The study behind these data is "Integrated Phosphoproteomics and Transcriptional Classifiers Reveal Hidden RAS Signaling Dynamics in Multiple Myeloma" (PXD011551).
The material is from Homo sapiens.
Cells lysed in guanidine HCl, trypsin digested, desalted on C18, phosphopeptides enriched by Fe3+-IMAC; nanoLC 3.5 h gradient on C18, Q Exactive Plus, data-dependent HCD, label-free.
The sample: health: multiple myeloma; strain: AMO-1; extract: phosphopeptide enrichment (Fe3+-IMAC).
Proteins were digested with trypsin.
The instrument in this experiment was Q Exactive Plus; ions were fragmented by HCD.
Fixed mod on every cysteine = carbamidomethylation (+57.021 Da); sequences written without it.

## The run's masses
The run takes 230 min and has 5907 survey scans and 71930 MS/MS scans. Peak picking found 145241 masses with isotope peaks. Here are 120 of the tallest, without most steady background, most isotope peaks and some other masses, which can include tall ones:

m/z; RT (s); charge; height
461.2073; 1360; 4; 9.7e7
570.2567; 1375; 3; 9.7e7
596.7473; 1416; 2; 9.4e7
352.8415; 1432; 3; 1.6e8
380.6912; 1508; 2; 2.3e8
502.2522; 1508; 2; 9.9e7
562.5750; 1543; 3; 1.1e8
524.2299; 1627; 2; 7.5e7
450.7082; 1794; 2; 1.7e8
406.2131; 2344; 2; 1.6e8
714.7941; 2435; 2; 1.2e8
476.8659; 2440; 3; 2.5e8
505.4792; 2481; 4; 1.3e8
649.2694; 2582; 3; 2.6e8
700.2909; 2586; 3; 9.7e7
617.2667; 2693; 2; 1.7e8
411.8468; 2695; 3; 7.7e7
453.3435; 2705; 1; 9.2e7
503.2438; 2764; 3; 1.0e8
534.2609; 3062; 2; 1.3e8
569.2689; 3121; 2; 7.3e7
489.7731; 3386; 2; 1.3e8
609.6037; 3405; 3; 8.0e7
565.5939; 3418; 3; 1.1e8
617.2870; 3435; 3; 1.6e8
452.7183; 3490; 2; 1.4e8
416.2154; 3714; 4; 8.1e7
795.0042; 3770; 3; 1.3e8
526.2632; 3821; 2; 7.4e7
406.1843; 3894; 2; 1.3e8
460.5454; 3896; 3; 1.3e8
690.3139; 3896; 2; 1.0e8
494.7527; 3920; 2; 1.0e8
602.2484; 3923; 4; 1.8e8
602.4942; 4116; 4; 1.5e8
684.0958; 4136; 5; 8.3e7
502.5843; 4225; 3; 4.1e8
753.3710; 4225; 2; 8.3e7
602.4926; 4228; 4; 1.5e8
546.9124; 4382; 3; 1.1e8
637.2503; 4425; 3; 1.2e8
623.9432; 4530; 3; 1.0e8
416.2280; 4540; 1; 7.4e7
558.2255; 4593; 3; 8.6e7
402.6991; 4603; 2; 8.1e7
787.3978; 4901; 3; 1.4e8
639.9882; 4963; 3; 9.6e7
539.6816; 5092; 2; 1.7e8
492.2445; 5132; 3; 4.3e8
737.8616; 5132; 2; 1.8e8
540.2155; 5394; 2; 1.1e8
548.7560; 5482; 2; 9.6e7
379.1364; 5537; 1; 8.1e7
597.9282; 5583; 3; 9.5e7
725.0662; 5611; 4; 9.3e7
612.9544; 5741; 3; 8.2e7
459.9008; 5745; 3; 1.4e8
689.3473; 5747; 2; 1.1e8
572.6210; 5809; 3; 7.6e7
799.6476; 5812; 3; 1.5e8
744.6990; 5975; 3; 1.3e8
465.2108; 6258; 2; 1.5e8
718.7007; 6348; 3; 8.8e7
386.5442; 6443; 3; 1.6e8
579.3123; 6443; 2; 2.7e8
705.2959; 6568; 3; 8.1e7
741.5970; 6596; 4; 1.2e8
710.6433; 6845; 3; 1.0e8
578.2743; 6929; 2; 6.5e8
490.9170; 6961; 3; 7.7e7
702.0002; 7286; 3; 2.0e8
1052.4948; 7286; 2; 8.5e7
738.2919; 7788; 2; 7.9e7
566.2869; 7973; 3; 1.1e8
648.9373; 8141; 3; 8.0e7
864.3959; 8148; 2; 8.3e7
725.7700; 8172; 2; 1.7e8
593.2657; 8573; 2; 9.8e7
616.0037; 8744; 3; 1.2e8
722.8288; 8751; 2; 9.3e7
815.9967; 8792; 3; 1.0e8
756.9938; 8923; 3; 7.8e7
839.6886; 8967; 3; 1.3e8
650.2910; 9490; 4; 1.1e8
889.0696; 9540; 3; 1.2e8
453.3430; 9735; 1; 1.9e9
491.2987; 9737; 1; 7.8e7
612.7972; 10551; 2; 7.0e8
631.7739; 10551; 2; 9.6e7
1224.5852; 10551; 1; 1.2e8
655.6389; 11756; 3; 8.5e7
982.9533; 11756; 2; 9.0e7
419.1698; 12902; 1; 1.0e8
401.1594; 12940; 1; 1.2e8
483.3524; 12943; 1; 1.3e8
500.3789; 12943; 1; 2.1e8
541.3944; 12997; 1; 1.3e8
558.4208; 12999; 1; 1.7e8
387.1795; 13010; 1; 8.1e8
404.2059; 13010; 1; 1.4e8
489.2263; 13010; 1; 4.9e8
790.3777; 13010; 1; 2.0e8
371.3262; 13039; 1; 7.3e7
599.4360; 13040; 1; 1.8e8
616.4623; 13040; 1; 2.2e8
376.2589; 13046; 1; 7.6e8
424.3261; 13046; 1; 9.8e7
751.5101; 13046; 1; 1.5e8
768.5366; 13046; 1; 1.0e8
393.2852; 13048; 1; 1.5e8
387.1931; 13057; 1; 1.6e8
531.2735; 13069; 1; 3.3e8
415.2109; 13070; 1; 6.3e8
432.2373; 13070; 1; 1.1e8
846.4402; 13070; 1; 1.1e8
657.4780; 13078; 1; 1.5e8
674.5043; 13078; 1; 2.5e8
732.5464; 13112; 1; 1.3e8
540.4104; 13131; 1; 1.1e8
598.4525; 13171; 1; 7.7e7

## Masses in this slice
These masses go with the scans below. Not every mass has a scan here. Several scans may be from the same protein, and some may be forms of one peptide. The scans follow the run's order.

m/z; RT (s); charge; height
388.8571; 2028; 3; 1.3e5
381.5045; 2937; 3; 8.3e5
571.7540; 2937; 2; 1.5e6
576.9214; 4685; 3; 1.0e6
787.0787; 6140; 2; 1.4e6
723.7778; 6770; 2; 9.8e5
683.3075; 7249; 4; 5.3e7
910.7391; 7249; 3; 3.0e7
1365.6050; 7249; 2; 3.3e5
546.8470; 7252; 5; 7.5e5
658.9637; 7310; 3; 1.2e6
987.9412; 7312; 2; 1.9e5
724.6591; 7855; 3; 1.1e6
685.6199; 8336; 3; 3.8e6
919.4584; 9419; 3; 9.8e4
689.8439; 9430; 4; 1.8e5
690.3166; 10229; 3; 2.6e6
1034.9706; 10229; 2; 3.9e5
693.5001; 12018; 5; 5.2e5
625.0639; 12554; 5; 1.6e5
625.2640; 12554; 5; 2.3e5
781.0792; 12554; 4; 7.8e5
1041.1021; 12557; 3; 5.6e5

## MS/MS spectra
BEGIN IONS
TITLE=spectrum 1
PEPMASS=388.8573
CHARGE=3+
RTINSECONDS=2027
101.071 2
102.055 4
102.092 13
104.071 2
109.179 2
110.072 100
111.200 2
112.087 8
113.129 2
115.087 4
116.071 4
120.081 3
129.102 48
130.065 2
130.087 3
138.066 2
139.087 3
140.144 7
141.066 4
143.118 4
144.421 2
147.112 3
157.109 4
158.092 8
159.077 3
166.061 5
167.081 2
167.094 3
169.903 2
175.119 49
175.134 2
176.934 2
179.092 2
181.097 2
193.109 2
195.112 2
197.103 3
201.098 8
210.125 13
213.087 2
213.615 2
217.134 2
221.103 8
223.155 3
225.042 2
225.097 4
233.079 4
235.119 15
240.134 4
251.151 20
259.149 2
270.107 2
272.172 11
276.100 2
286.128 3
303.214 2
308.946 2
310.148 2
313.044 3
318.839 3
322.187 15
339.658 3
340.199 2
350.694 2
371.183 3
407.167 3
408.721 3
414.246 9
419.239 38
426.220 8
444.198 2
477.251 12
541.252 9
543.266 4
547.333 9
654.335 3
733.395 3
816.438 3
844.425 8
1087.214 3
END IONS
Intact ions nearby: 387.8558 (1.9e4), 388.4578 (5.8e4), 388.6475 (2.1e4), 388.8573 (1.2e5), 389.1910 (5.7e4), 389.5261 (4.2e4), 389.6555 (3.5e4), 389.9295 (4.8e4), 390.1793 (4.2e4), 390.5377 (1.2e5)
Proposed sequence: IHT[+79.9663]GEKPFR (confidence 95%)
From: Zinc finger protein 148 (ZNF148, Q9UQR1) (or a close relative)
Ions assigned:
102.055  immonium E
110.072  immonium H
112.087  immonium R-NH3
120.081  immonium F
157.109  y1-H2O
158.092  y1-NH3
175.119  y1
210.125  y3 2+
223.155  a2
251.151  b2
322.187  y2
408.721  y7-H3PO4 2+
419.239  y3
477.251  y8-H3PO4 2+
547.333  y4
733.395  y6
816.438  y7-H3PO4

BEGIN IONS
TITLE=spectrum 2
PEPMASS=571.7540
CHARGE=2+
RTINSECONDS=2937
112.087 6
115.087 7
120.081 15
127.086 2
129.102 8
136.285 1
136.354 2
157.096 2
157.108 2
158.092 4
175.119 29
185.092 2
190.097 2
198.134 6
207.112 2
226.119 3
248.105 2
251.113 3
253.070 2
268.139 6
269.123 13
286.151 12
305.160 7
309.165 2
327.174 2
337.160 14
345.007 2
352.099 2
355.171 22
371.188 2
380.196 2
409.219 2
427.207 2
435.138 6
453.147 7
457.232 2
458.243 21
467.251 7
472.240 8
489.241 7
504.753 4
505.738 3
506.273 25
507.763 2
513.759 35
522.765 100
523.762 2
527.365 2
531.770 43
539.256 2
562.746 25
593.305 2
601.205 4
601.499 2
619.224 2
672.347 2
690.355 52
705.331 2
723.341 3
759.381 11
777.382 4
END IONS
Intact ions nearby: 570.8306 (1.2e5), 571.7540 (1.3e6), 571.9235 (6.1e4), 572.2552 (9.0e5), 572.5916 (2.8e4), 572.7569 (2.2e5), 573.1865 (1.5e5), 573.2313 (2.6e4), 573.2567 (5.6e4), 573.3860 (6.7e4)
Proposed sequence: ERS[+79.9663]PSPSFR (confidence 99%)
From: Choline-phosphate cytidylyltransferase A (PCYT1A, P49585)
Ions assigned:
112.087  immonium R-NH3
120.081  immonium F
157.096  PS-CO internal
157.108  y1-H2O
158.092  y1-NH3
175.119  y1
185.092  PS internal
268.139  b2-H2O
269.123  b2-NH3
286.151  b2
305.160  y2-NH3
355.171  b3-H3PO4
380.196  y7-H3PO4 2+
409.219  y3
435.138  b3-H2O
453.147  b3
458.243  y8-H3PO4 2+
489.241  y4-NH3
506.273  y4
522.765  prec-H3PO4 2+
539.256  b5-H3PO4
562.746  prec-H2O 2+
593.305  y5
619.224  b5-H2O
672.347  y6-H2O
690.355  y6
723.341  b7-H3PO4
759.381  y7-H3PO4

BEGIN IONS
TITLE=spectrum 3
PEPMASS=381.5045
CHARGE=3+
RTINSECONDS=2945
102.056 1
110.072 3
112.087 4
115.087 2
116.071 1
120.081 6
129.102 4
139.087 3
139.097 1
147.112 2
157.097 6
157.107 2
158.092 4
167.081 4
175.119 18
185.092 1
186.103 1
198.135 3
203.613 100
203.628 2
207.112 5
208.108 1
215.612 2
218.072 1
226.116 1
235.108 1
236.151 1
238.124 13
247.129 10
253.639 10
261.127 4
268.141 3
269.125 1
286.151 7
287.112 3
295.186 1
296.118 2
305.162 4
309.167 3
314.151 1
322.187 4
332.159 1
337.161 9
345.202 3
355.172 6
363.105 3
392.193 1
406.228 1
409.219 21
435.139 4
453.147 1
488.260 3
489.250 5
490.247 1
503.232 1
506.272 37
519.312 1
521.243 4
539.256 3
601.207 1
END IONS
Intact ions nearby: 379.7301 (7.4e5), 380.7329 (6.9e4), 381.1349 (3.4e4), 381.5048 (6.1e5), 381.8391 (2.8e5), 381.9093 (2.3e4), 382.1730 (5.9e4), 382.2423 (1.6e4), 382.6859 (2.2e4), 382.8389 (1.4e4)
The same neutral mass as scan 2, in a different charge state and at about the same time. Recurring here: that scan's b2, b3, y1, y3 and y4.
Proposed sequence: ERS[+79.9663]PSPSFR (confidence 95%)
From: Choline-phosphate cytidylyltransferase A (PCYT1A, P49585)
Ions assigned:
102.056  a1
112.087  immonium R-NH3
120.081  immonium F
157.107  y1-H2O
158.092  y1-NH3
175.119  y1
218.072  b3-H2O 2+
253.639  y4 2+
268.141  b2-H2O
269.125  b2-NH3
286.151  b2
305.162  y2-NH3
314.151  PSF-H2O internal
322.187  y2
332.159  PSF internal
355.172  b3-H3PO4
392.193  y3-NH3
409.219  y3
435.139  b3-H2O
453.147  b3
488.260  y4-H2O
489.250  y4-NH3
506.272  y4
539.256  b5-H3PO4

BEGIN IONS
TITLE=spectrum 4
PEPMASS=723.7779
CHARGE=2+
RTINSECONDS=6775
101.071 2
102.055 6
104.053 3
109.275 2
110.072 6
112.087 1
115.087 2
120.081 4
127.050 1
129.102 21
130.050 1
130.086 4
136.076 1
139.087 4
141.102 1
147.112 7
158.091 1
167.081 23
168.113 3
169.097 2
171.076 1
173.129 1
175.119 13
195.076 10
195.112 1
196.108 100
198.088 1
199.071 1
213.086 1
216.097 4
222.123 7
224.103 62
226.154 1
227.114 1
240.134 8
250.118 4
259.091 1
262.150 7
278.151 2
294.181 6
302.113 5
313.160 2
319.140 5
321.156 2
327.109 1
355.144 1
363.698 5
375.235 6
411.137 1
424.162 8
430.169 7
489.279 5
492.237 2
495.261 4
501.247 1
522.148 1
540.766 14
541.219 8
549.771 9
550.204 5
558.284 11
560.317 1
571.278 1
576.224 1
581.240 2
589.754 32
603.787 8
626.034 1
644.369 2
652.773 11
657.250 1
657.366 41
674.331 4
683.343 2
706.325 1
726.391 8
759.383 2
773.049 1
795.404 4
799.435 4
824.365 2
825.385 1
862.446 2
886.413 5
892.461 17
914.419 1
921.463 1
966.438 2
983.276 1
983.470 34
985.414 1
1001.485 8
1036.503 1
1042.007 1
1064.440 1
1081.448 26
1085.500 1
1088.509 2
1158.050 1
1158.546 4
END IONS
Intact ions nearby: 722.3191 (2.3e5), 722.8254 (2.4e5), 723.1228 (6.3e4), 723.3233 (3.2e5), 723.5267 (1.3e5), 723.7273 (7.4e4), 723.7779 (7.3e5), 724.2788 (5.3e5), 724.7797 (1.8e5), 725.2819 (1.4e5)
Proposed sequence: TS[+79.9663]PPCS[+79.9663]PANLSR (confidence 95%); else T[+79.9663]SPPCS[+79.9663]PANLSR (confidence 5%)
Positional isomers that this scan does not fully resolve.
From: Choline-phosphate cytidylyltransferase A (PCYT1A, P49585)
Ions assigned (first sequence):
112.087  immonium R-NH3
158.091  y1-NH3
171.076  b2-H3PO4
175.119  y1
262.150  y2
355.144  PPC internal
363.698  y7-H3PO4 2+
375.235  y3
489.279  y4
492.237  y9-H3PO4 2+
540.766  y10-H3PO4 2+
560.317  y5
581.240  y10-NH3 2+
589.754  y10 2+
657.366  y6
726.391  y7-H3PO4
824.365  y7
886.413  y8-H3PO4
983.470  y9-H3PO4
1081.448  y9

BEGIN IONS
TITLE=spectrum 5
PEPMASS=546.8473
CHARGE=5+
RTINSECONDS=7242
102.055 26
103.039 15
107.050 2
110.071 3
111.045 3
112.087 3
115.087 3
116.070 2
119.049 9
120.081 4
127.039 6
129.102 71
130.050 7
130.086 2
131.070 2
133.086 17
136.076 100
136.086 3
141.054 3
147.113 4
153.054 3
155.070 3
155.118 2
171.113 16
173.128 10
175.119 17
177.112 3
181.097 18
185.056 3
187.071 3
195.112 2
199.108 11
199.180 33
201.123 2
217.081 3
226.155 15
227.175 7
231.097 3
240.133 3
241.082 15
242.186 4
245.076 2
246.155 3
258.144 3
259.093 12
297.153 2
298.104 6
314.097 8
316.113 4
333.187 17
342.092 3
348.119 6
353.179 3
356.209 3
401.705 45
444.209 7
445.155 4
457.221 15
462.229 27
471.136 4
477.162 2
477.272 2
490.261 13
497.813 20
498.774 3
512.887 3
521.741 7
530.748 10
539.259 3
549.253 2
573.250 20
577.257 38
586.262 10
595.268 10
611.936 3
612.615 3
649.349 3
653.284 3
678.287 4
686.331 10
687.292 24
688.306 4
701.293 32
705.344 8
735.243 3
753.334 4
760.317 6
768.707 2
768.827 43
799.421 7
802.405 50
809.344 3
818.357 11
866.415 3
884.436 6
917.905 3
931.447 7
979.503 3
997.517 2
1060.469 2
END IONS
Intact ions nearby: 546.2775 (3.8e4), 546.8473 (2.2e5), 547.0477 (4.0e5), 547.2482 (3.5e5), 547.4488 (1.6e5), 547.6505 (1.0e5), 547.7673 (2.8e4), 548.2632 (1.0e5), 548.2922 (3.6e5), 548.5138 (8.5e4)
Proposed sequence: LLKEGEEPTVYS[+79.9663]DEEEPKDESAR (confidence 99%)
From: Membrane-associated progesterone receptor component 1 (PGRMC1, O00264)
Ions assigned:
102.055  immonium E
112.087  immonium R-NH3
136.076  immonium Y
171.113  PT-CO internal
173.128  TV-CO internal
175.119  y1
181.097  PT-H2O internal
187.071  EG internal
199.108  PT internal
199.180  a2
201.123  TV internal
217.081  ES internal
226.155  PK internal
227.175  b2
231.097  EE-CO internal
240.133  KE-H2O internal
241.082  EE-H2O internal
242.186  LK internal
245.076  DE internal
246.155  y2
258.144  KE internal
259.093  EE internal
298.104  EGE-H2O internal
316.113  EGE internal
333.187  y3
353.179  y6 2+
401.705  y7 2+
444.209  KEGE internal
445.155  EGEE internal
457.221  y8-H2O 2+
462.229  y4
490.261  b9-H2O 2+
521.741  y9-H2O 2+
530.748  y9 2+
577.257  y5
586.262  y10-H2O 2+
595.268  y10 2+
687.292  y12-H3PO4 2+
705.344  y6
768.827  y13-H3PO4 2+
799.421  b7
802.405  y7
818.357  y14-H3PO4 2+
931.447  y8
979.503  b9-H2O
997.517  b9

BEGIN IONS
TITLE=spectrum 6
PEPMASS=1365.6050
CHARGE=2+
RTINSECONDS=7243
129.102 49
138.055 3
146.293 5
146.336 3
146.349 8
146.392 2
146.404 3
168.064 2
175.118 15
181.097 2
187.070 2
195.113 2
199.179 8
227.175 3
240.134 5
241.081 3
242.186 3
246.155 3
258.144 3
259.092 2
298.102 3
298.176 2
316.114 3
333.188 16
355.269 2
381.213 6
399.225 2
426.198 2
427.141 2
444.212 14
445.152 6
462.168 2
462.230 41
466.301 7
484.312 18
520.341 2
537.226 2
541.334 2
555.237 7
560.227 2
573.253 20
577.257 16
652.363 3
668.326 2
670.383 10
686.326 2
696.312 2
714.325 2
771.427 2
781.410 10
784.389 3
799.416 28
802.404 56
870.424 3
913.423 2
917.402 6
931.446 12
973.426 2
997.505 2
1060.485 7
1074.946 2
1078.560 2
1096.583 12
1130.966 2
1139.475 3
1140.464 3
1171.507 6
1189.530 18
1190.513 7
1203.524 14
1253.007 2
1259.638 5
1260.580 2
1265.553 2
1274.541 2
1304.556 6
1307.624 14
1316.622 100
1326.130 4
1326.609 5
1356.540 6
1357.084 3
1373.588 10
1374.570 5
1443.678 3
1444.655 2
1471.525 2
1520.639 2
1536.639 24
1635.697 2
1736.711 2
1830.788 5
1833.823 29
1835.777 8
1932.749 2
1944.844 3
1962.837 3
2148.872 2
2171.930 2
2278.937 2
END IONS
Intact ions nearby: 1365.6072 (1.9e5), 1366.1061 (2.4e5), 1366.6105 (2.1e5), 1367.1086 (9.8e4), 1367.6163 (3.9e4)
The same neutral mass as scan 5, in a different charge state and at about the same time. Shared peaks include scan 5's b7, y1, y2, y3, y4, y5, y7 and y8.
Proposed sequence: LLKEGEEPTVYS[+79.9663]DEEEPKDESAR (confidence 99%)
From: Membrane-associated progesterone receptor component 1 (PGRMC1, O00264)
Ions assigned:
175.118  y1
187.070  EG internal
199.179  a2
227.175  b2
240.134  KE-H2O internal
241.081  EE-H2O internal
242.186  LK internal
246.155  y2
258.144  KE internal
259.092  EE internal
298.102  EGE-H2O internal
298.176  PTV internal
316.114  EGE internal
333.188  y3
355.269  b3
445.152  EGEE internal
462.230  y4
466.301  b4-H2O
484.312  b4
541.334  b5
560.227  y5-NH3
577.257  y5
652.363  b6-H2O
771.427  a7
781.410  b7-H2O
784.389  y7-H2O
799.416  b7
802.404  y7
917.402  y16-H3PO4 2+
931.446  y8
1060.485  y9
1096.583  b10
1139.475  y20-H3PO4 2+
1189.530  y10
1190.513  b20-H2O 2+
1203.524  y21-H3PO4 2+
1259.638  b11
1304.556  y11
1316.622  prec-H3PO4 2+
1357.084  prec-NH3 2+
1373.588  y12-H3PO4
1536.639  y13-H3PO4
1635.697  y14-H3PO4
1833.823  y16-H3PO4
1962.837  y17-H3PO4

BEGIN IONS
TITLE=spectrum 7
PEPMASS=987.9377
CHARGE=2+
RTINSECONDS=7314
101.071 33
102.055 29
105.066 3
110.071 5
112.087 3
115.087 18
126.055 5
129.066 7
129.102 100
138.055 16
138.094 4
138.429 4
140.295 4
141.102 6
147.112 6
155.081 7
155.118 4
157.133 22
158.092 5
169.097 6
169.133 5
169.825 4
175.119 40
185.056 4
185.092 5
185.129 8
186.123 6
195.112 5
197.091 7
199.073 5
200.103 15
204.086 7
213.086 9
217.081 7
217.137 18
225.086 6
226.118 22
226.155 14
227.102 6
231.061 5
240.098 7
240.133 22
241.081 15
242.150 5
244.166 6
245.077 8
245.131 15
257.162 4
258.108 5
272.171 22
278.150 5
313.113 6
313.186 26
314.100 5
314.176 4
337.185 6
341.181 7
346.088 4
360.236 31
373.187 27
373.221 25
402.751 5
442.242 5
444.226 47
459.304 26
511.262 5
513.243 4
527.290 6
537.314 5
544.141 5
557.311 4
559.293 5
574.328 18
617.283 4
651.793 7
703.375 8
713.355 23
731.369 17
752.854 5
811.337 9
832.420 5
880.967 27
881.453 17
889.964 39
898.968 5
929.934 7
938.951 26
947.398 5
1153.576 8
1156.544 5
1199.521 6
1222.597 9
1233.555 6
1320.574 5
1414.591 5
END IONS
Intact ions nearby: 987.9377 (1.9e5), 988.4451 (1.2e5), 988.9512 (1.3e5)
Proposed sequence: MLQAISPKQS[+79.9663]PSSS[+79.9663]PTR (confidence 85%)
From: Choline-phosphate cytidylyltransferase A (PCYT1A, P49585)
Ions assigned:
101.071  immonium Q
112.087  immonium R-NH3
158.092  y1-NH3
175.119  y1
217.137  a2
245.131  b2
313.186  LQA internal
373.187  b3
373.221  y3
442.242  y4-H3PO4
444.226  b4
557.311  b5
617.283  y11-H3PO4 2+
713.355  y7-H3PO4
752.854  b14-H3PO4 2+
811.337  y7
938.951  prec-H3PO4 2+
1233.555  y11-H3PO4

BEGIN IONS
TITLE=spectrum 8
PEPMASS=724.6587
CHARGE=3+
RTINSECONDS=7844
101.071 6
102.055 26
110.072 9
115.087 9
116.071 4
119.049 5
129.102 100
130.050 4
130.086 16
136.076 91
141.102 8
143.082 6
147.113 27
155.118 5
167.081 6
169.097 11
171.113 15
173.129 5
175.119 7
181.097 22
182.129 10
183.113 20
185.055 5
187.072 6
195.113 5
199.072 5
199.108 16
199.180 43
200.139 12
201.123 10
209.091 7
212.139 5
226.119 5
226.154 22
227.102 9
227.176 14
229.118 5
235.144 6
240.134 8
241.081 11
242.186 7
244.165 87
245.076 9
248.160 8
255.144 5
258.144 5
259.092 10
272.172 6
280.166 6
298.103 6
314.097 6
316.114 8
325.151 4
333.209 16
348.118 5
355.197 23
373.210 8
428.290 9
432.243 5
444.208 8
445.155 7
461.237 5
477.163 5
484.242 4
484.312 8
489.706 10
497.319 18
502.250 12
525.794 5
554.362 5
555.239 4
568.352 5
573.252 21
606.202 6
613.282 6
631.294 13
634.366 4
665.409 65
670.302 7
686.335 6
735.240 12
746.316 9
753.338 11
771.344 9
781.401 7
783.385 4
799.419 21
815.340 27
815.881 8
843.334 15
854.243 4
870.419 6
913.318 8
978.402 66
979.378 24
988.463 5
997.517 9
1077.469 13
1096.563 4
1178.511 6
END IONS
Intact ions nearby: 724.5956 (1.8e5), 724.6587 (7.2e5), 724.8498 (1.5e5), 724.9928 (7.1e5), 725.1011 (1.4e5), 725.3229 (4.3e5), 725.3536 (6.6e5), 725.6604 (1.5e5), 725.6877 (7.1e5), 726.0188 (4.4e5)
Relative to scan 6, this peptide measures about 558.24 Da lighter. The peaks in common include that scan's b2, b4 and b7. Moved by the same mass: that scan's y7 to 244.165 (y2 here), y8 to 373.210 (y3 here), y9 to 502.250 (y4 here), y10 to 631.294 (y5 here), y11 to 746.316 (y6 here).
Proposed sequence: LLKEGEEPTVYS[+79.9663]DEEEPK (confidence 99%)
From: Membrane-associated progesterone receptor component 1 (PGRMC1, O00264)
Ions assigned:
102.055  immonium E
129.102  y1-H2O
130.086  y1-NH3
136.076  immonium Y
147.113  y1
171.113  PT-CO internal
173.129  TV-CO internal
181.097  PT-H2O internal
183.113  TV-H2O internal
187.072  EG internal
199.108  PT internal
199.180  a2
201.123  TV internal
209.091  EP-H2O internal
226.154  y2-H2O
227.102  EP internal
227.176  b2
240.134  KE-H2O internal
241.081  EE-H2O internal
242.186  LK internal
244.165  y2
245.076  DE internal
258.144  KE internal
259.092  EE internal
298.103  EGE-H2O internal
316.114  EGE internal
355.197  y3-H2O
373.210  y3
444.208  KEGE internal
445.155  EGEE internal
461.237  PTVY internal
484.242  y4-H2O
484.312  b4
489.706  y8-H3PO4 2+
502.250  y4
613.282  y5-H2O
631.294  y5
746.316  y6
771.344  b13 2+
781.401  b7-H2O
799.419  b7
815.340  y7-H3PO4
913.318  y7
978.402  y8-H3PO4
997.517  b9
1077.469  y9-H3PO4
1178.511  y10-H3PO4

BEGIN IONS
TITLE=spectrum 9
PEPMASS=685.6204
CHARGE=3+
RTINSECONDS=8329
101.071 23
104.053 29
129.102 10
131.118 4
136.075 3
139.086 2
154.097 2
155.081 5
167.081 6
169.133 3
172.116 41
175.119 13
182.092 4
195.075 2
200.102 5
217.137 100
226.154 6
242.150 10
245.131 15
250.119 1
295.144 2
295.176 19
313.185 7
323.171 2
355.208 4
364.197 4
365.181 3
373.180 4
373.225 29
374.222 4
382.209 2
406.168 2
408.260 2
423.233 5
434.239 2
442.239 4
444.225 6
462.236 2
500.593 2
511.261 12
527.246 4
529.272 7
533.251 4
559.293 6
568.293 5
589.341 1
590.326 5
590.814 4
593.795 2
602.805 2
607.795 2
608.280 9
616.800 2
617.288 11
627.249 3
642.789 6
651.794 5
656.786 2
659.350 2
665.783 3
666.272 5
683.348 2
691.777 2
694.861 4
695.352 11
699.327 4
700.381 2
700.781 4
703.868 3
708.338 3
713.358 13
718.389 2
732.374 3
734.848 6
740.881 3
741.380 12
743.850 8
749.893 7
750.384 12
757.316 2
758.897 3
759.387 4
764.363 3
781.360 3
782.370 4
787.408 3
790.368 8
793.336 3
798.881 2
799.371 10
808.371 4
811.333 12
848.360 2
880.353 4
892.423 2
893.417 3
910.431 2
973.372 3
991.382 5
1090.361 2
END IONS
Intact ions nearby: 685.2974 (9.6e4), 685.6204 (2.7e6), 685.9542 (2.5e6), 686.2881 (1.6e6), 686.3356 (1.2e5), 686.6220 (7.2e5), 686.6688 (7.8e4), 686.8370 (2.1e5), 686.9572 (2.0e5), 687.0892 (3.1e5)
Compared with scan 7, this peptide measures about 79.98 Da heavier. Recurring here: that scan's b2, b4, y1 and y7.
Proposed sequence: MLQAIS[+79.9663]PKQS[+79.9663]PSSS[+79.9663]PTR (confidence 95%)
From: Choline-phosphate cytidylyltransferase A (PCYT1A, P49585)
Ions assigned:
101.071  immonium Q
104.053  immonium M
175.119  y1
217.137  a2
245.131  b2
313.185  LQA internal
355.208  y3-H2O
406.168  y7 2+
442.239  y4-H3PO4
444.225  b4
529.272  y5-H3PO4
617.288  y11-H3PO4 2+
627.249  y5
666.272  y11 2+
700.781  y12-H3PO4 2+
713.358  y7-H3PO4
811.333  y7
880.353  y8-H3PO4

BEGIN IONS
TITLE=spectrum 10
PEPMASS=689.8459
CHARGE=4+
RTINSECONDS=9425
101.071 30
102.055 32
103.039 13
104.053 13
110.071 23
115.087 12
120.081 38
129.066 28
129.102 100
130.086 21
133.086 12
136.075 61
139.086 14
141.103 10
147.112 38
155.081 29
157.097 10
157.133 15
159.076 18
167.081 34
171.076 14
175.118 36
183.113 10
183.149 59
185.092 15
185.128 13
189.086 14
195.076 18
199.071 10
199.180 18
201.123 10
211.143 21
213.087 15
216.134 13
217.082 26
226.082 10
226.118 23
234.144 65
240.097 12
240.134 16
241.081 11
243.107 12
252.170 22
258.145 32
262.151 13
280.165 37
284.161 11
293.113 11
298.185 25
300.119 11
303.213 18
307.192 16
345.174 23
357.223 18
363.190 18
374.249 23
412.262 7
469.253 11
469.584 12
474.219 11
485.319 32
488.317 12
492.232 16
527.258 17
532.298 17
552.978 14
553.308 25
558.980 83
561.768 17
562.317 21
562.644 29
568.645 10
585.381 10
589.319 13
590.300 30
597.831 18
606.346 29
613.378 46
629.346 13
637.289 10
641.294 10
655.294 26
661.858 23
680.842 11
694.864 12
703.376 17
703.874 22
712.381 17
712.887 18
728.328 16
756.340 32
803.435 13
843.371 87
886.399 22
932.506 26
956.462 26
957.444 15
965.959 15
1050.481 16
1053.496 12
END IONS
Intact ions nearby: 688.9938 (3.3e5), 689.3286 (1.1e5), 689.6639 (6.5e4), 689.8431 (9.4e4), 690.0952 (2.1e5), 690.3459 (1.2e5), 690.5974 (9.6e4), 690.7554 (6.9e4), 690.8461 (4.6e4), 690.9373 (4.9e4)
Proposed sequence: RSLKQPLEQNQTIS[+79.9663]PLSTYEESK (confidence 95%)
From: Zinc finger protein 148 (ZNF148, Q9UQR1)
Ions assigned:
101.071  immonium Q
102.055  immonium E
129.102  y1-H2O
130.086  y1-NH3
136.075  immonium Y
147.112  y1
216.134  y2-H2O
234.144  y2
298.185  b5-H2O 2+
307.192  b5 2+
345.174  y3-H2O
357.223  b3
363.190  y3
412.262  b7 2+
474.219  y4-H2O
485.319  b4
492.232  y4
527.258  y9 2+
532.298  b9-NH3 2+
561.768  y10-H3PO4 2+
585.381  a5
589.319  b10-NH3 2+
597.831  b10 2+
613.378  b5
637.289  y5-H2O
655.294  y5
661.858  b11 2+
703.376  b12-H2O 2+
703.874  b12-NH3 2+
712.381  b12 2+
712.887  b12 2+ M+1
756.340  y6
803.435  b14-H3PO4 2+
843.371  y7
956.462  y8
1053.496  y9

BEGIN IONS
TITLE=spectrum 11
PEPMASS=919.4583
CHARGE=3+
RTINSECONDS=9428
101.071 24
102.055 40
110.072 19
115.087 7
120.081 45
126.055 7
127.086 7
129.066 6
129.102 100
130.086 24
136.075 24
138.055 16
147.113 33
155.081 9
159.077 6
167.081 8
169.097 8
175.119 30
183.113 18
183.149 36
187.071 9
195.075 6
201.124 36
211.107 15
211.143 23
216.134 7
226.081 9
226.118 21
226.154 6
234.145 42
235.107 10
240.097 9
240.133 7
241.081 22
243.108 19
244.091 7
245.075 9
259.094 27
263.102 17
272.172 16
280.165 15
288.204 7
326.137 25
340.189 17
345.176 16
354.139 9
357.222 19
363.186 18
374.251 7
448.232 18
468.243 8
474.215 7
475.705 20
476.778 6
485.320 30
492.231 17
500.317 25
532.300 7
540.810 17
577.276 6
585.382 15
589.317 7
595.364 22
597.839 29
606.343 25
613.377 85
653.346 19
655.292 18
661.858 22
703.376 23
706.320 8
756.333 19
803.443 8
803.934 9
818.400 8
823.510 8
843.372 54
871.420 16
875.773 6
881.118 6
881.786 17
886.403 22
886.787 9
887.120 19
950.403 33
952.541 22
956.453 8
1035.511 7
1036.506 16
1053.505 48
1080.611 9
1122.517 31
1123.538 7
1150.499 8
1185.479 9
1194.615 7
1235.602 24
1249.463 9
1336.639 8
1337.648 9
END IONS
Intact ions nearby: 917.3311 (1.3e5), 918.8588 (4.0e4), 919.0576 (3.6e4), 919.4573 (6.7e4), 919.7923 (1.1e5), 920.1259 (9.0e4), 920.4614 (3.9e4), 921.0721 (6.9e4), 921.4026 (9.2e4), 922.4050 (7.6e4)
The same neutral mass as scan 10, at another charge and at about the same time. Shared peaks include scan 10's y2, y3, y4, y5, y6, y7, y8 and y9.
Proposed sequence: RSLKQPLEQNQTIS[+79.9663]PLSTYEESK (confidence 85%); else RSLKQPLEQNQT[+79.9663]ISPLSTYEESK (confidence 10%)
Positional isomers that this scan does not fully resolve.
From: Zinc finger protein 148 (ZNF148, Q9UQR1)
Ions assigned (first sequence):
101.071  immonium Q
102.055  immonium E
129.102  y1-H2O
130.086  y1-NH3
136.075  immonium Y
147.113  y1
183.113  SL-H2O internal
183.149  PL-CO internal
201.124  SL internal
211.143  PL internal
216.134  y2-H2O
226.118  QP internal
234.145  y2
241.081  EE-H2O internal
243.108  QN internal
259.094  EE internal
345.176  y3-H2O
357.222  b3
363.186  y3
468.243  QPLE internal
474.215  y4-H2O
476.778  b8 2+
485.320  b4
492.231  y4
532.300  b9-NH3 2+
540.810  b9 2+
585.382  a5
589.317  b10-NH3 2+
595.364  b5-H2O
597.839  b10 2+
613.377  b5
653.346  b11-NH3 2+
655.292  y5
661.858  b11 2+
703.376  b12-H2O 2+
756.333  y6
803.443  b14-H3PO4 2+
823.510  b7
843.372  y7
886.787  prec-H3PO4 3+
887.120  prec-H3PO4 3+ M+1
952.541  b8
956.453  y8
1035.511  y9-H2O
1053.505  y9
1080.611  b9
1122.517  y10-H3PO4
1235.602  y11-H3PO4
1336.639  y12-H3PO4
1337.648  y12-H3PO4 M+1

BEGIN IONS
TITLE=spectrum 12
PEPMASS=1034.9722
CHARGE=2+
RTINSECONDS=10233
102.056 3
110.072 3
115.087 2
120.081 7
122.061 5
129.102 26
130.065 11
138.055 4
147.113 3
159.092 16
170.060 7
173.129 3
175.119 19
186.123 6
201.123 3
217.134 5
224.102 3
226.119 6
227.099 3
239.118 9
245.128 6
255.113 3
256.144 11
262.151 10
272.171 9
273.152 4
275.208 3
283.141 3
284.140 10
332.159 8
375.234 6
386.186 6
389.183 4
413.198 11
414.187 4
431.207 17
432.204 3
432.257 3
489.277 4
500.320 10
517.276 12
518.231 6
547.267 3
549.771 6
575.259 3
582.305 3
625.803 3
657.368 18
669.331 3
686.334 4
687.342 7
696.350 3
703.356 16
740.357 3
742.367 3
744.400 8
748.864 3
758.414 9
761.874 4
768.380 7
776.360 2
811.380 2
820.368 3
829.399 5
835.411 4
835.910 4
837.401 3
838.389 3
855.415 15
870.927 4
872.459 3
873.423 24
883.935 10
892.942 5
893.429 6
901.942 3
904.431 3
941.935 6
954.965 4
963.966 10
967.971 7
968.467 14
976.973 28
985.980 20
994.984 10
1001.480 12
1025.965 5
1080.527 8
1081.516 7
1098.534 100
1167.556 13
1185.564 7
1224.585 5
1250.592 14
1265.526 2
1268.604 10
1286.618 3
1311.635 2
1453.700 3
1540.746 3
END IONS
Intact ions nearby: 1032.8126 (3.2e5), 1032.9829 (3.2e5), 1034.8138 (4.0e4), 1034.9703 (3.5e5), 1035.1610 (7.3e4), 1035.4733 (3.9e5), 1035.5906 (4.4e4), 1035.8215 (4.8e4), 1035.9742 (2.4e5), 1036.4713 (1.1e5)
Against scan 4, the neutral mass is about 622.39 Da heavier. Recurring here: that scan's y1, y2, y3, y4 and y6.
Proposed sequence: WPFSGKTS[+79.9663]PPCSPANLSR (confidence 98%)
From: Choline-phosphate cytidylyltransferase A (PCYT1A, P49585)
Ions assigned:
120.081  immonium F
159.092  immonium W
173.129  LS-CO internal
175.119  y1
186.123  GK internal
201.123  LS internal
245.128  y2-NH3
256.144  a2
262.151  y2
283.141  PAN internal
284.140  b2
332.159  PFS internal
375.234  y3
389.183  PFSG internal
413.198  b3-H2O
431.207  b3
489.277  y4
517.276  PFSGK internal
547.267  a5
549.771  y10 2+
575.259  b5
657.368  y6
686.334  b6-NH3
703.356  b6
744.400  y7
776.360  y14 2+
855.415  b16-H3PO4 2+
873.423  b8-H3PO4
892.942  y17-H3PO4 2+
904.431  y8
941.935  y17 2+
985.980  prec-H3PO4 2+
1001.480  y9
1025.965  prec-H2O 2+
1080.527  y10-H2O
1081.516  y10-NH3
1098.534  y10
1167.556  y11-H3PO4
1265.526  y11
1268.604  y12-H3PO4
1540.746  y15-H3PO4

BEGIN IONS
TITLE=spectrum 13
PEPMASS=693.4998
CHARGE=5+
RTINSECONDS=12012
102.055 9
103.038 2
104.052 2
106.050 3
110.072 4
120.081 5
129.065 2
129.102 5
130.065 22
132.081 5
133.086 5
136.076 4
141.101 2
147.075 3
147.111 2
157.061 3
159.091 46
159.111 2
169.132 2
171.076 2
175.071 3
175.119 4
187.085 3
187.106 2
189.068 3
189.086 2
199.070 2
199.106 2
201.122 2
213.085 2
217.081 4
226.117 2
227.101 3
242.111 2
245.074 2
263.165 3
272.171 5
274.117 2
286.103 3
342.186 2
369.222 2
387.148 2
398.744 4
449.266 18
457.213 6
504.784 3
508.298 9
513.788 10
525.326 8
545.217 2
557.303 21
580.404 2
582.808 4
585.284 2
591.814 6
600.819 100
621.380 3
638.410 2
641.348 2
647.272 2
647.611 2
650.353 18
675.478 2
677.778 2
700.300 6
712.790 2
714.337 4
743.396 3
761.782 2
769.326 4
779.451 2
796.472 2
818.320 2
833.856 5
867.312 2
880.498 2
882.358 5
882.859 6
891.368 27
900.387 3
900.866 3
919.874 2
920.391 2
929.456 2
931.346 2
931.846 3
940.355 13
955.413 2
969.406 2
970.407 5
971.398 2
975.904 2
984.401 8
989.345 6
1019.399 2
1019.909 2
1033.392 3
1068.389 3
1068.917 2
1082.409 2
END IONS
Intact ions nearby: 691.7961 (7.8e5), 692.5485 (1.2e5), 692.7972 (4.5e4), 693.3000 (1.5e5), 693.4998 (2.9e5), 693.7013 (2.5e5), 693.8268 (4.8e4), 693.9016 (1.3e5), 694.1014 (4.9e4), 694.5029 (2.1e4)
Proposed sequence: ANRDQDS[+79.9663]S[+79.9663]DDERALEDWVSSETSALPRPR picked at isotope +1 (confidence 99%)
From: DDB1- and CUL4-associated factor 8 (DCAF8, Q5TAQ9)
Ions assigned:
102.055  immonium E
147.075  SS-CO internal
157.061  SS-H2O internal
159.091  immonium W
159.111  VS-CO internal
171.076  TS-H2O internal
175.071  SS internal
175.119  y1
187.106  VS internal
189.086  TS internal
199.070  SE-H2O internal
217.081  SE internal
245.074  DE internal
263.165  y4 2+
272.171  y2
342.186  b3
398.744  y7 2+
449.266  y8 2+
457.213  b4
504.784  y9-H2O 2+
508.298  y4-NH3
513.788  y9 2+
525.326  y4
557.303  y10 2+
591.814  y11-H2O 2+
600.819  y11 2+
621.380  y5-NH3
638.410  y5
641.348  y12-H2O 2+
650.353  y12 2+
700.300  b6
743.396  y13 2+
761.782  b13-H3PO4 2+
769.326  b7-H3PO4
779.451  y7-NH3
796.472  y7
818.320  b14-H3PO4 2+
880.498  y8-NH3
940.355  b16-H3PO4 2+
989.345  b16 2+
1033.392  b17-H3PO4 2+

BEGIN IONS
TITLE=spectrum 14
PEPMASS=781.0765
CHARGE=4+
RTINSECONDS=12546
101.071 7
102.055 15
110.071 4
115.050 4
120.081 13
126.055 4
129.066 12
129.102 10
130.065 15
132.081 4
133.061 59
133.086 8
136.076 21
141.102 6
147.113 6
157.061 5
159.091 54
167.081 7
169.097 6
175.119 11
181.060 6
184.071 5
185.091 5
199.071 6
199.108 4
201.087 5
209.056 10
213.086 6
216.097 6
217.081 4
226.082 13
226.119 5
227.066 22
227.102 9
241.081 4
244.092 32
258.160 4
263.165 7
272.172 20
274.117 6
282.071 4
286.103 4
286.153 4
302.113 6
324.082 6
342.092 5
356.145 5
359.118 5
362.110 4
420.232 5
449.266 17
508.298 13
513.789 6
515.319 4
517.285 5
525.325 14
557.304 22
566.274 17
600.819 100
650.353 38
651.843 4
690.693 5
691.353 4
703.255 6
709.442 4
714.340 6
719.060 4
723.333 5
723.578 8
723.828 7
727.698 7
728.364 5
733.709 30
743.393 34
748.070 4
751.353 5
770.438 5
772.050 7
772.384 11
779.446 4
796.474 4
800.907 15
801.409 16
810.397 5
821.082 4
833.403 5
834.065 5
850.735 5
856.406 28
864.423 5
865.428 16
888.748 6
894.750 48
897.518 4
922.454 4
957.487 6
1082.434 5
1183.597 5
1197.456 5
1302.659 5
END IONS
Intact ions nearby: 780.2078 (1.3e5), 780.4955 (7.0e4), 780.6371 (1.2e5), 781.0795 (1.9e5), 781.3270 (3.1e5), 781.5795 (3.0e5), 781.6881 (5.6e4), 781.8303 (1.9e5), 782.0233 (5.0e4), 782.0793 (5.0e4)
Proposed sequence: DQDS[+79.9663]S[+79.9663]DDERALEDWVSSETSALPRPR (confidence 99%)
From: DDB1- and CUL4-associated factor 8 (DCAF8, Q5TAQ9)
Ions assigned:
101.071  immonium Q
102.055  immonium E
159.091  immonium W
175.119  y1
199.071  SE-H2O internal
216.097  a2
217.081  SE internal
226.082  b2-H2O
227.066  b2-NH3
244.092  b2
263.165  y4 2+
272.172  y2
274.117  DW-CO internal
286.153  ER internal
302.113  DW internal
342.092  b3-NH3
359.118  b3
449.266  y8 2+
508.298  y4-NH3
513.789  y9 2+
525.325  y4
557.304  y10 2+
600.819  y11 2+
650.353  y12 2+
690.693  y18 3+
709.442  y6
733.709  y19 3+
743.393  y13 2+
772.050  y20 3+
772.384  y20 3+ M+1
779.446  y7-NH3
796.474  y7
800.907  y14 2+
801.409  y14 2+ M+1
810.397  y21 3+
865.428  y15 2+
897.518  y8
957.487  y17 2+
1183.597  y11-NH3

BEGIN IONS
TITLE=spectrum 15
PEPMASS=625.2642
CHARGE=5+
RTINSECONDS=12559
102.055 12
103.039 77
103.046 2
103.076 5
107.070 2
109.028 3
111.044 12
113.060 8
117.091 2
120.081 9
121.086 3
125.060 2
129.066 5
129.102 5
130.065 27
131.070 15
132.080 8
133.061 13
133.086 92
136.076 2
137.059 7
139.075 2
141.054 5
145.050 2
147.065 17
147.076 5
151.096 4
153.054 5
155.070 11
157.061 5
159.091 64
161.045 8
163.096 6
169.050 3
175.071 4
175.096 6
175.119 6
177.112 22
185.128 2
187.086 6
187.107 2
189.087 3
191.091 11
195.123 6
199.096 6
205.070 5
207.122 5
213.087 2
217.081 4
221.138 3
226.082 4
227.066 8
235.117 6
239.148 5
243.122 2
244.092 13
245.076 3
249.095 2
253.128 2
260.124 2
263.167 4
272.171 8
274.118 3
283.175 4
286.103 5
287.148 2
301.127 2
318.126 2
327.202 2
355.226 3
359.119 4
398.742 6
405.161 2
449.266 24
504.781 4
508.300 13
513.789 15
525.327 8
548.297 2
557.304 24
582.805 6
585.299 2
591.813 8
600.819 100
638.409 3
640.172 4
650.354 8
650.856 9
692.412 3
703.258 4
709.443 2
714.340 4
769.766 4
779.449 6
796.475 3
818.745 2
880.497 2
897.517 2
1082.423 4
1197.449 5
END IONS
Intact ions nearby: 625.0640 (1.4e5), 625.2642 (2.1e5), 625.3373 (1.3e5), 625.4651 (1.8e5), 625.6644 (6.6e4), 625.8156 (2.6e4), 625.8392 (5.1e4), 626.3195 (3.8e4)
Proposed sequence: DQDS[+79.9663]S[+79.9663]DDERALEDWVSSETSALPRPR picked at isotope +1 (confidence 98%)
From: DDB1- and CUL4-associated factor 8 (DCAF8, Q5TAQ9)
Ions assigned:
102.055  immonium E
159.091  immonium W
175.119  y1
226.082  b2-H2O
227.066  b2-NH3
244.092  b2
260.124  TSA internal
263.167  y4 2+
272.171  y2
355.226  y6 2+
359.119  b3
398.742  y7 2+
405.161  SSET internal
449.266  y8 2+
504.781  y9-H2O 2+
508.300  y4-NH3
513.789  y9 2+
525.327  y4
548.297  y10-H2O 2+
557.304  y10 2+
591.813  y11-H2O 2+
600.819  y11 2+
638.409  y5
640.172  b10 2+
650.354  y12 2+
650.856  y12 2+ M+1
692.412  y6-NH3
709.443  y6
769.766  b13-H3PO4 2+
779.449  y7-NH3
796.475  y7
818.745  b13 2+
880.497  y8-NH3
897.517  y8

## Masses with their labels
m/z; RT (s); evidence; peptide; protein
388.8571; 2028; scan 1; IHT[+79.9663]GEKPFR; ZNF148 (or a close relative)
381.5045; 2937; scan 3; ERS[+79.9663]PSPSFR; PCYT1A
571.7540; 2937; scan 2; ERS[+79.9663]PSPSFR; PCYT1A
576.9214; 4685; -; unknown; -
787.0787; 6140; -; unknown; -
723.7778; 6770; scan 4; TS[+79.9663]PPCS[+79.9663]PANLSR (site uncertain); PCYT1A
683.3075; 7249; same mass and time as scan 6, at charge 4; LLKEGEEPTVYS[+79.9663]DEEEPKDESAR; PGRMC1
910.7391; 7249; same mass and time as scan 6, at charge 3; LLKEGEEPTVYS[+79.9663]DEEEPKDESAR; PGRMC1
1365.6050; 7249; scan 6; LLKEGEEPTVYS[+79.9663]DEEEPKDESAR; PGRMC1
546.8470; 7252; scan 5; LLKEGEEPTVYS[+79.9663]DEEEPKDESAR; PGRMC1
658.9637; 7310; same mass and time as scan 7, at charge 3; MLQAISPKQS[+79.9663]PSSS[+79.9663]PTR; PCYT1A
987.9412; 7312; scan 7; MLQAISPKQS[+79.9663]PSSS[+79.9663]PTR; PCYT1A
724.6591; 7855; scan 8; LLKEGEEPTVYS[+79.9663]DEEEPK; PGRMC1
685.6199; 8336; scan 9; MLQAIS[+79.9663]PKQS[+79.9663]PSSS[+79.9663]PTR; PCYT1A
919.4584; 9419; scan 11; RSLKQPLEQNQTIS[+79.9663]PLSTYEESK (site uncertain); ZNF148
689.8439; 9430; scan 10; RSLKQPLEQNQTIS[+79.9663]PLSTYEESK; ZNF148
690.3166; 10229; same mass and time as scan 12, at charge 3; WPFSGKTS[+79.9663]PPCSPANLSR; PCYT1A
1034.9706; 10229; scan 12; WPFSGKTS[+79.9663]PPCSPANLSR; PCYT1A
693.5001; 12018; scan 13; ANRDQDS[+79.9663]S[+79.9663]DDERALEDWVSSETSALPRPR picked at isotope +1; DCAF8
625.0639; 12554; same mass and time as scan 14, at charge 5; DQDS[+79.9663]S[+79.9663]DDERALEDWVSSETSALPRPR; DCAF8
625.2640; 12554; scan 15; DQDS[+79.9663]S[+79.9663]DDERALEDWVSSETSALPRPR picked at isotope +1; DCAF8
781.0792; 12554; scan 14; DQDS[+79.9663]S[+79.9663]DDERALEDWVSSETSALPRPR; DCAF8
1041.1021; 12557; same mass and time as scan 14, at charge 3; DQDS[+79.9663]S[+79.9663]DDERALEDWVSSETSALPRPR; DCAF8

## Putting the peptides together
- Scans 1, 10 and 11: 2 peptides of Zinc finger protein 148 (ZNF148, Q9UQR1). These scans cover residues 220-228 and 399-421 of its 794 residues. 1 of the peptides could also come from a close relative.
- Scans 2, 3, 4, 7, 9 and 12: 4 peptides of Choline-phosphate cytidylyltransferase A (PCYT1A, P49585). These scans cover residues 310-353 of its 367 residues.
- Scans 5, 6 and 8: 2 peptides of Membrane-associated progesterone receptor component 1 (PGRMC1, O00264). These scans cover residues 170-192 of its 195 residues.
- Scans 13, 14 and 15: 2 peptides of DDB1- and CUL4-associated factor 8 (DCAF8, Q5TAQ9). These scans cover residues 123-151 of its 597 residues.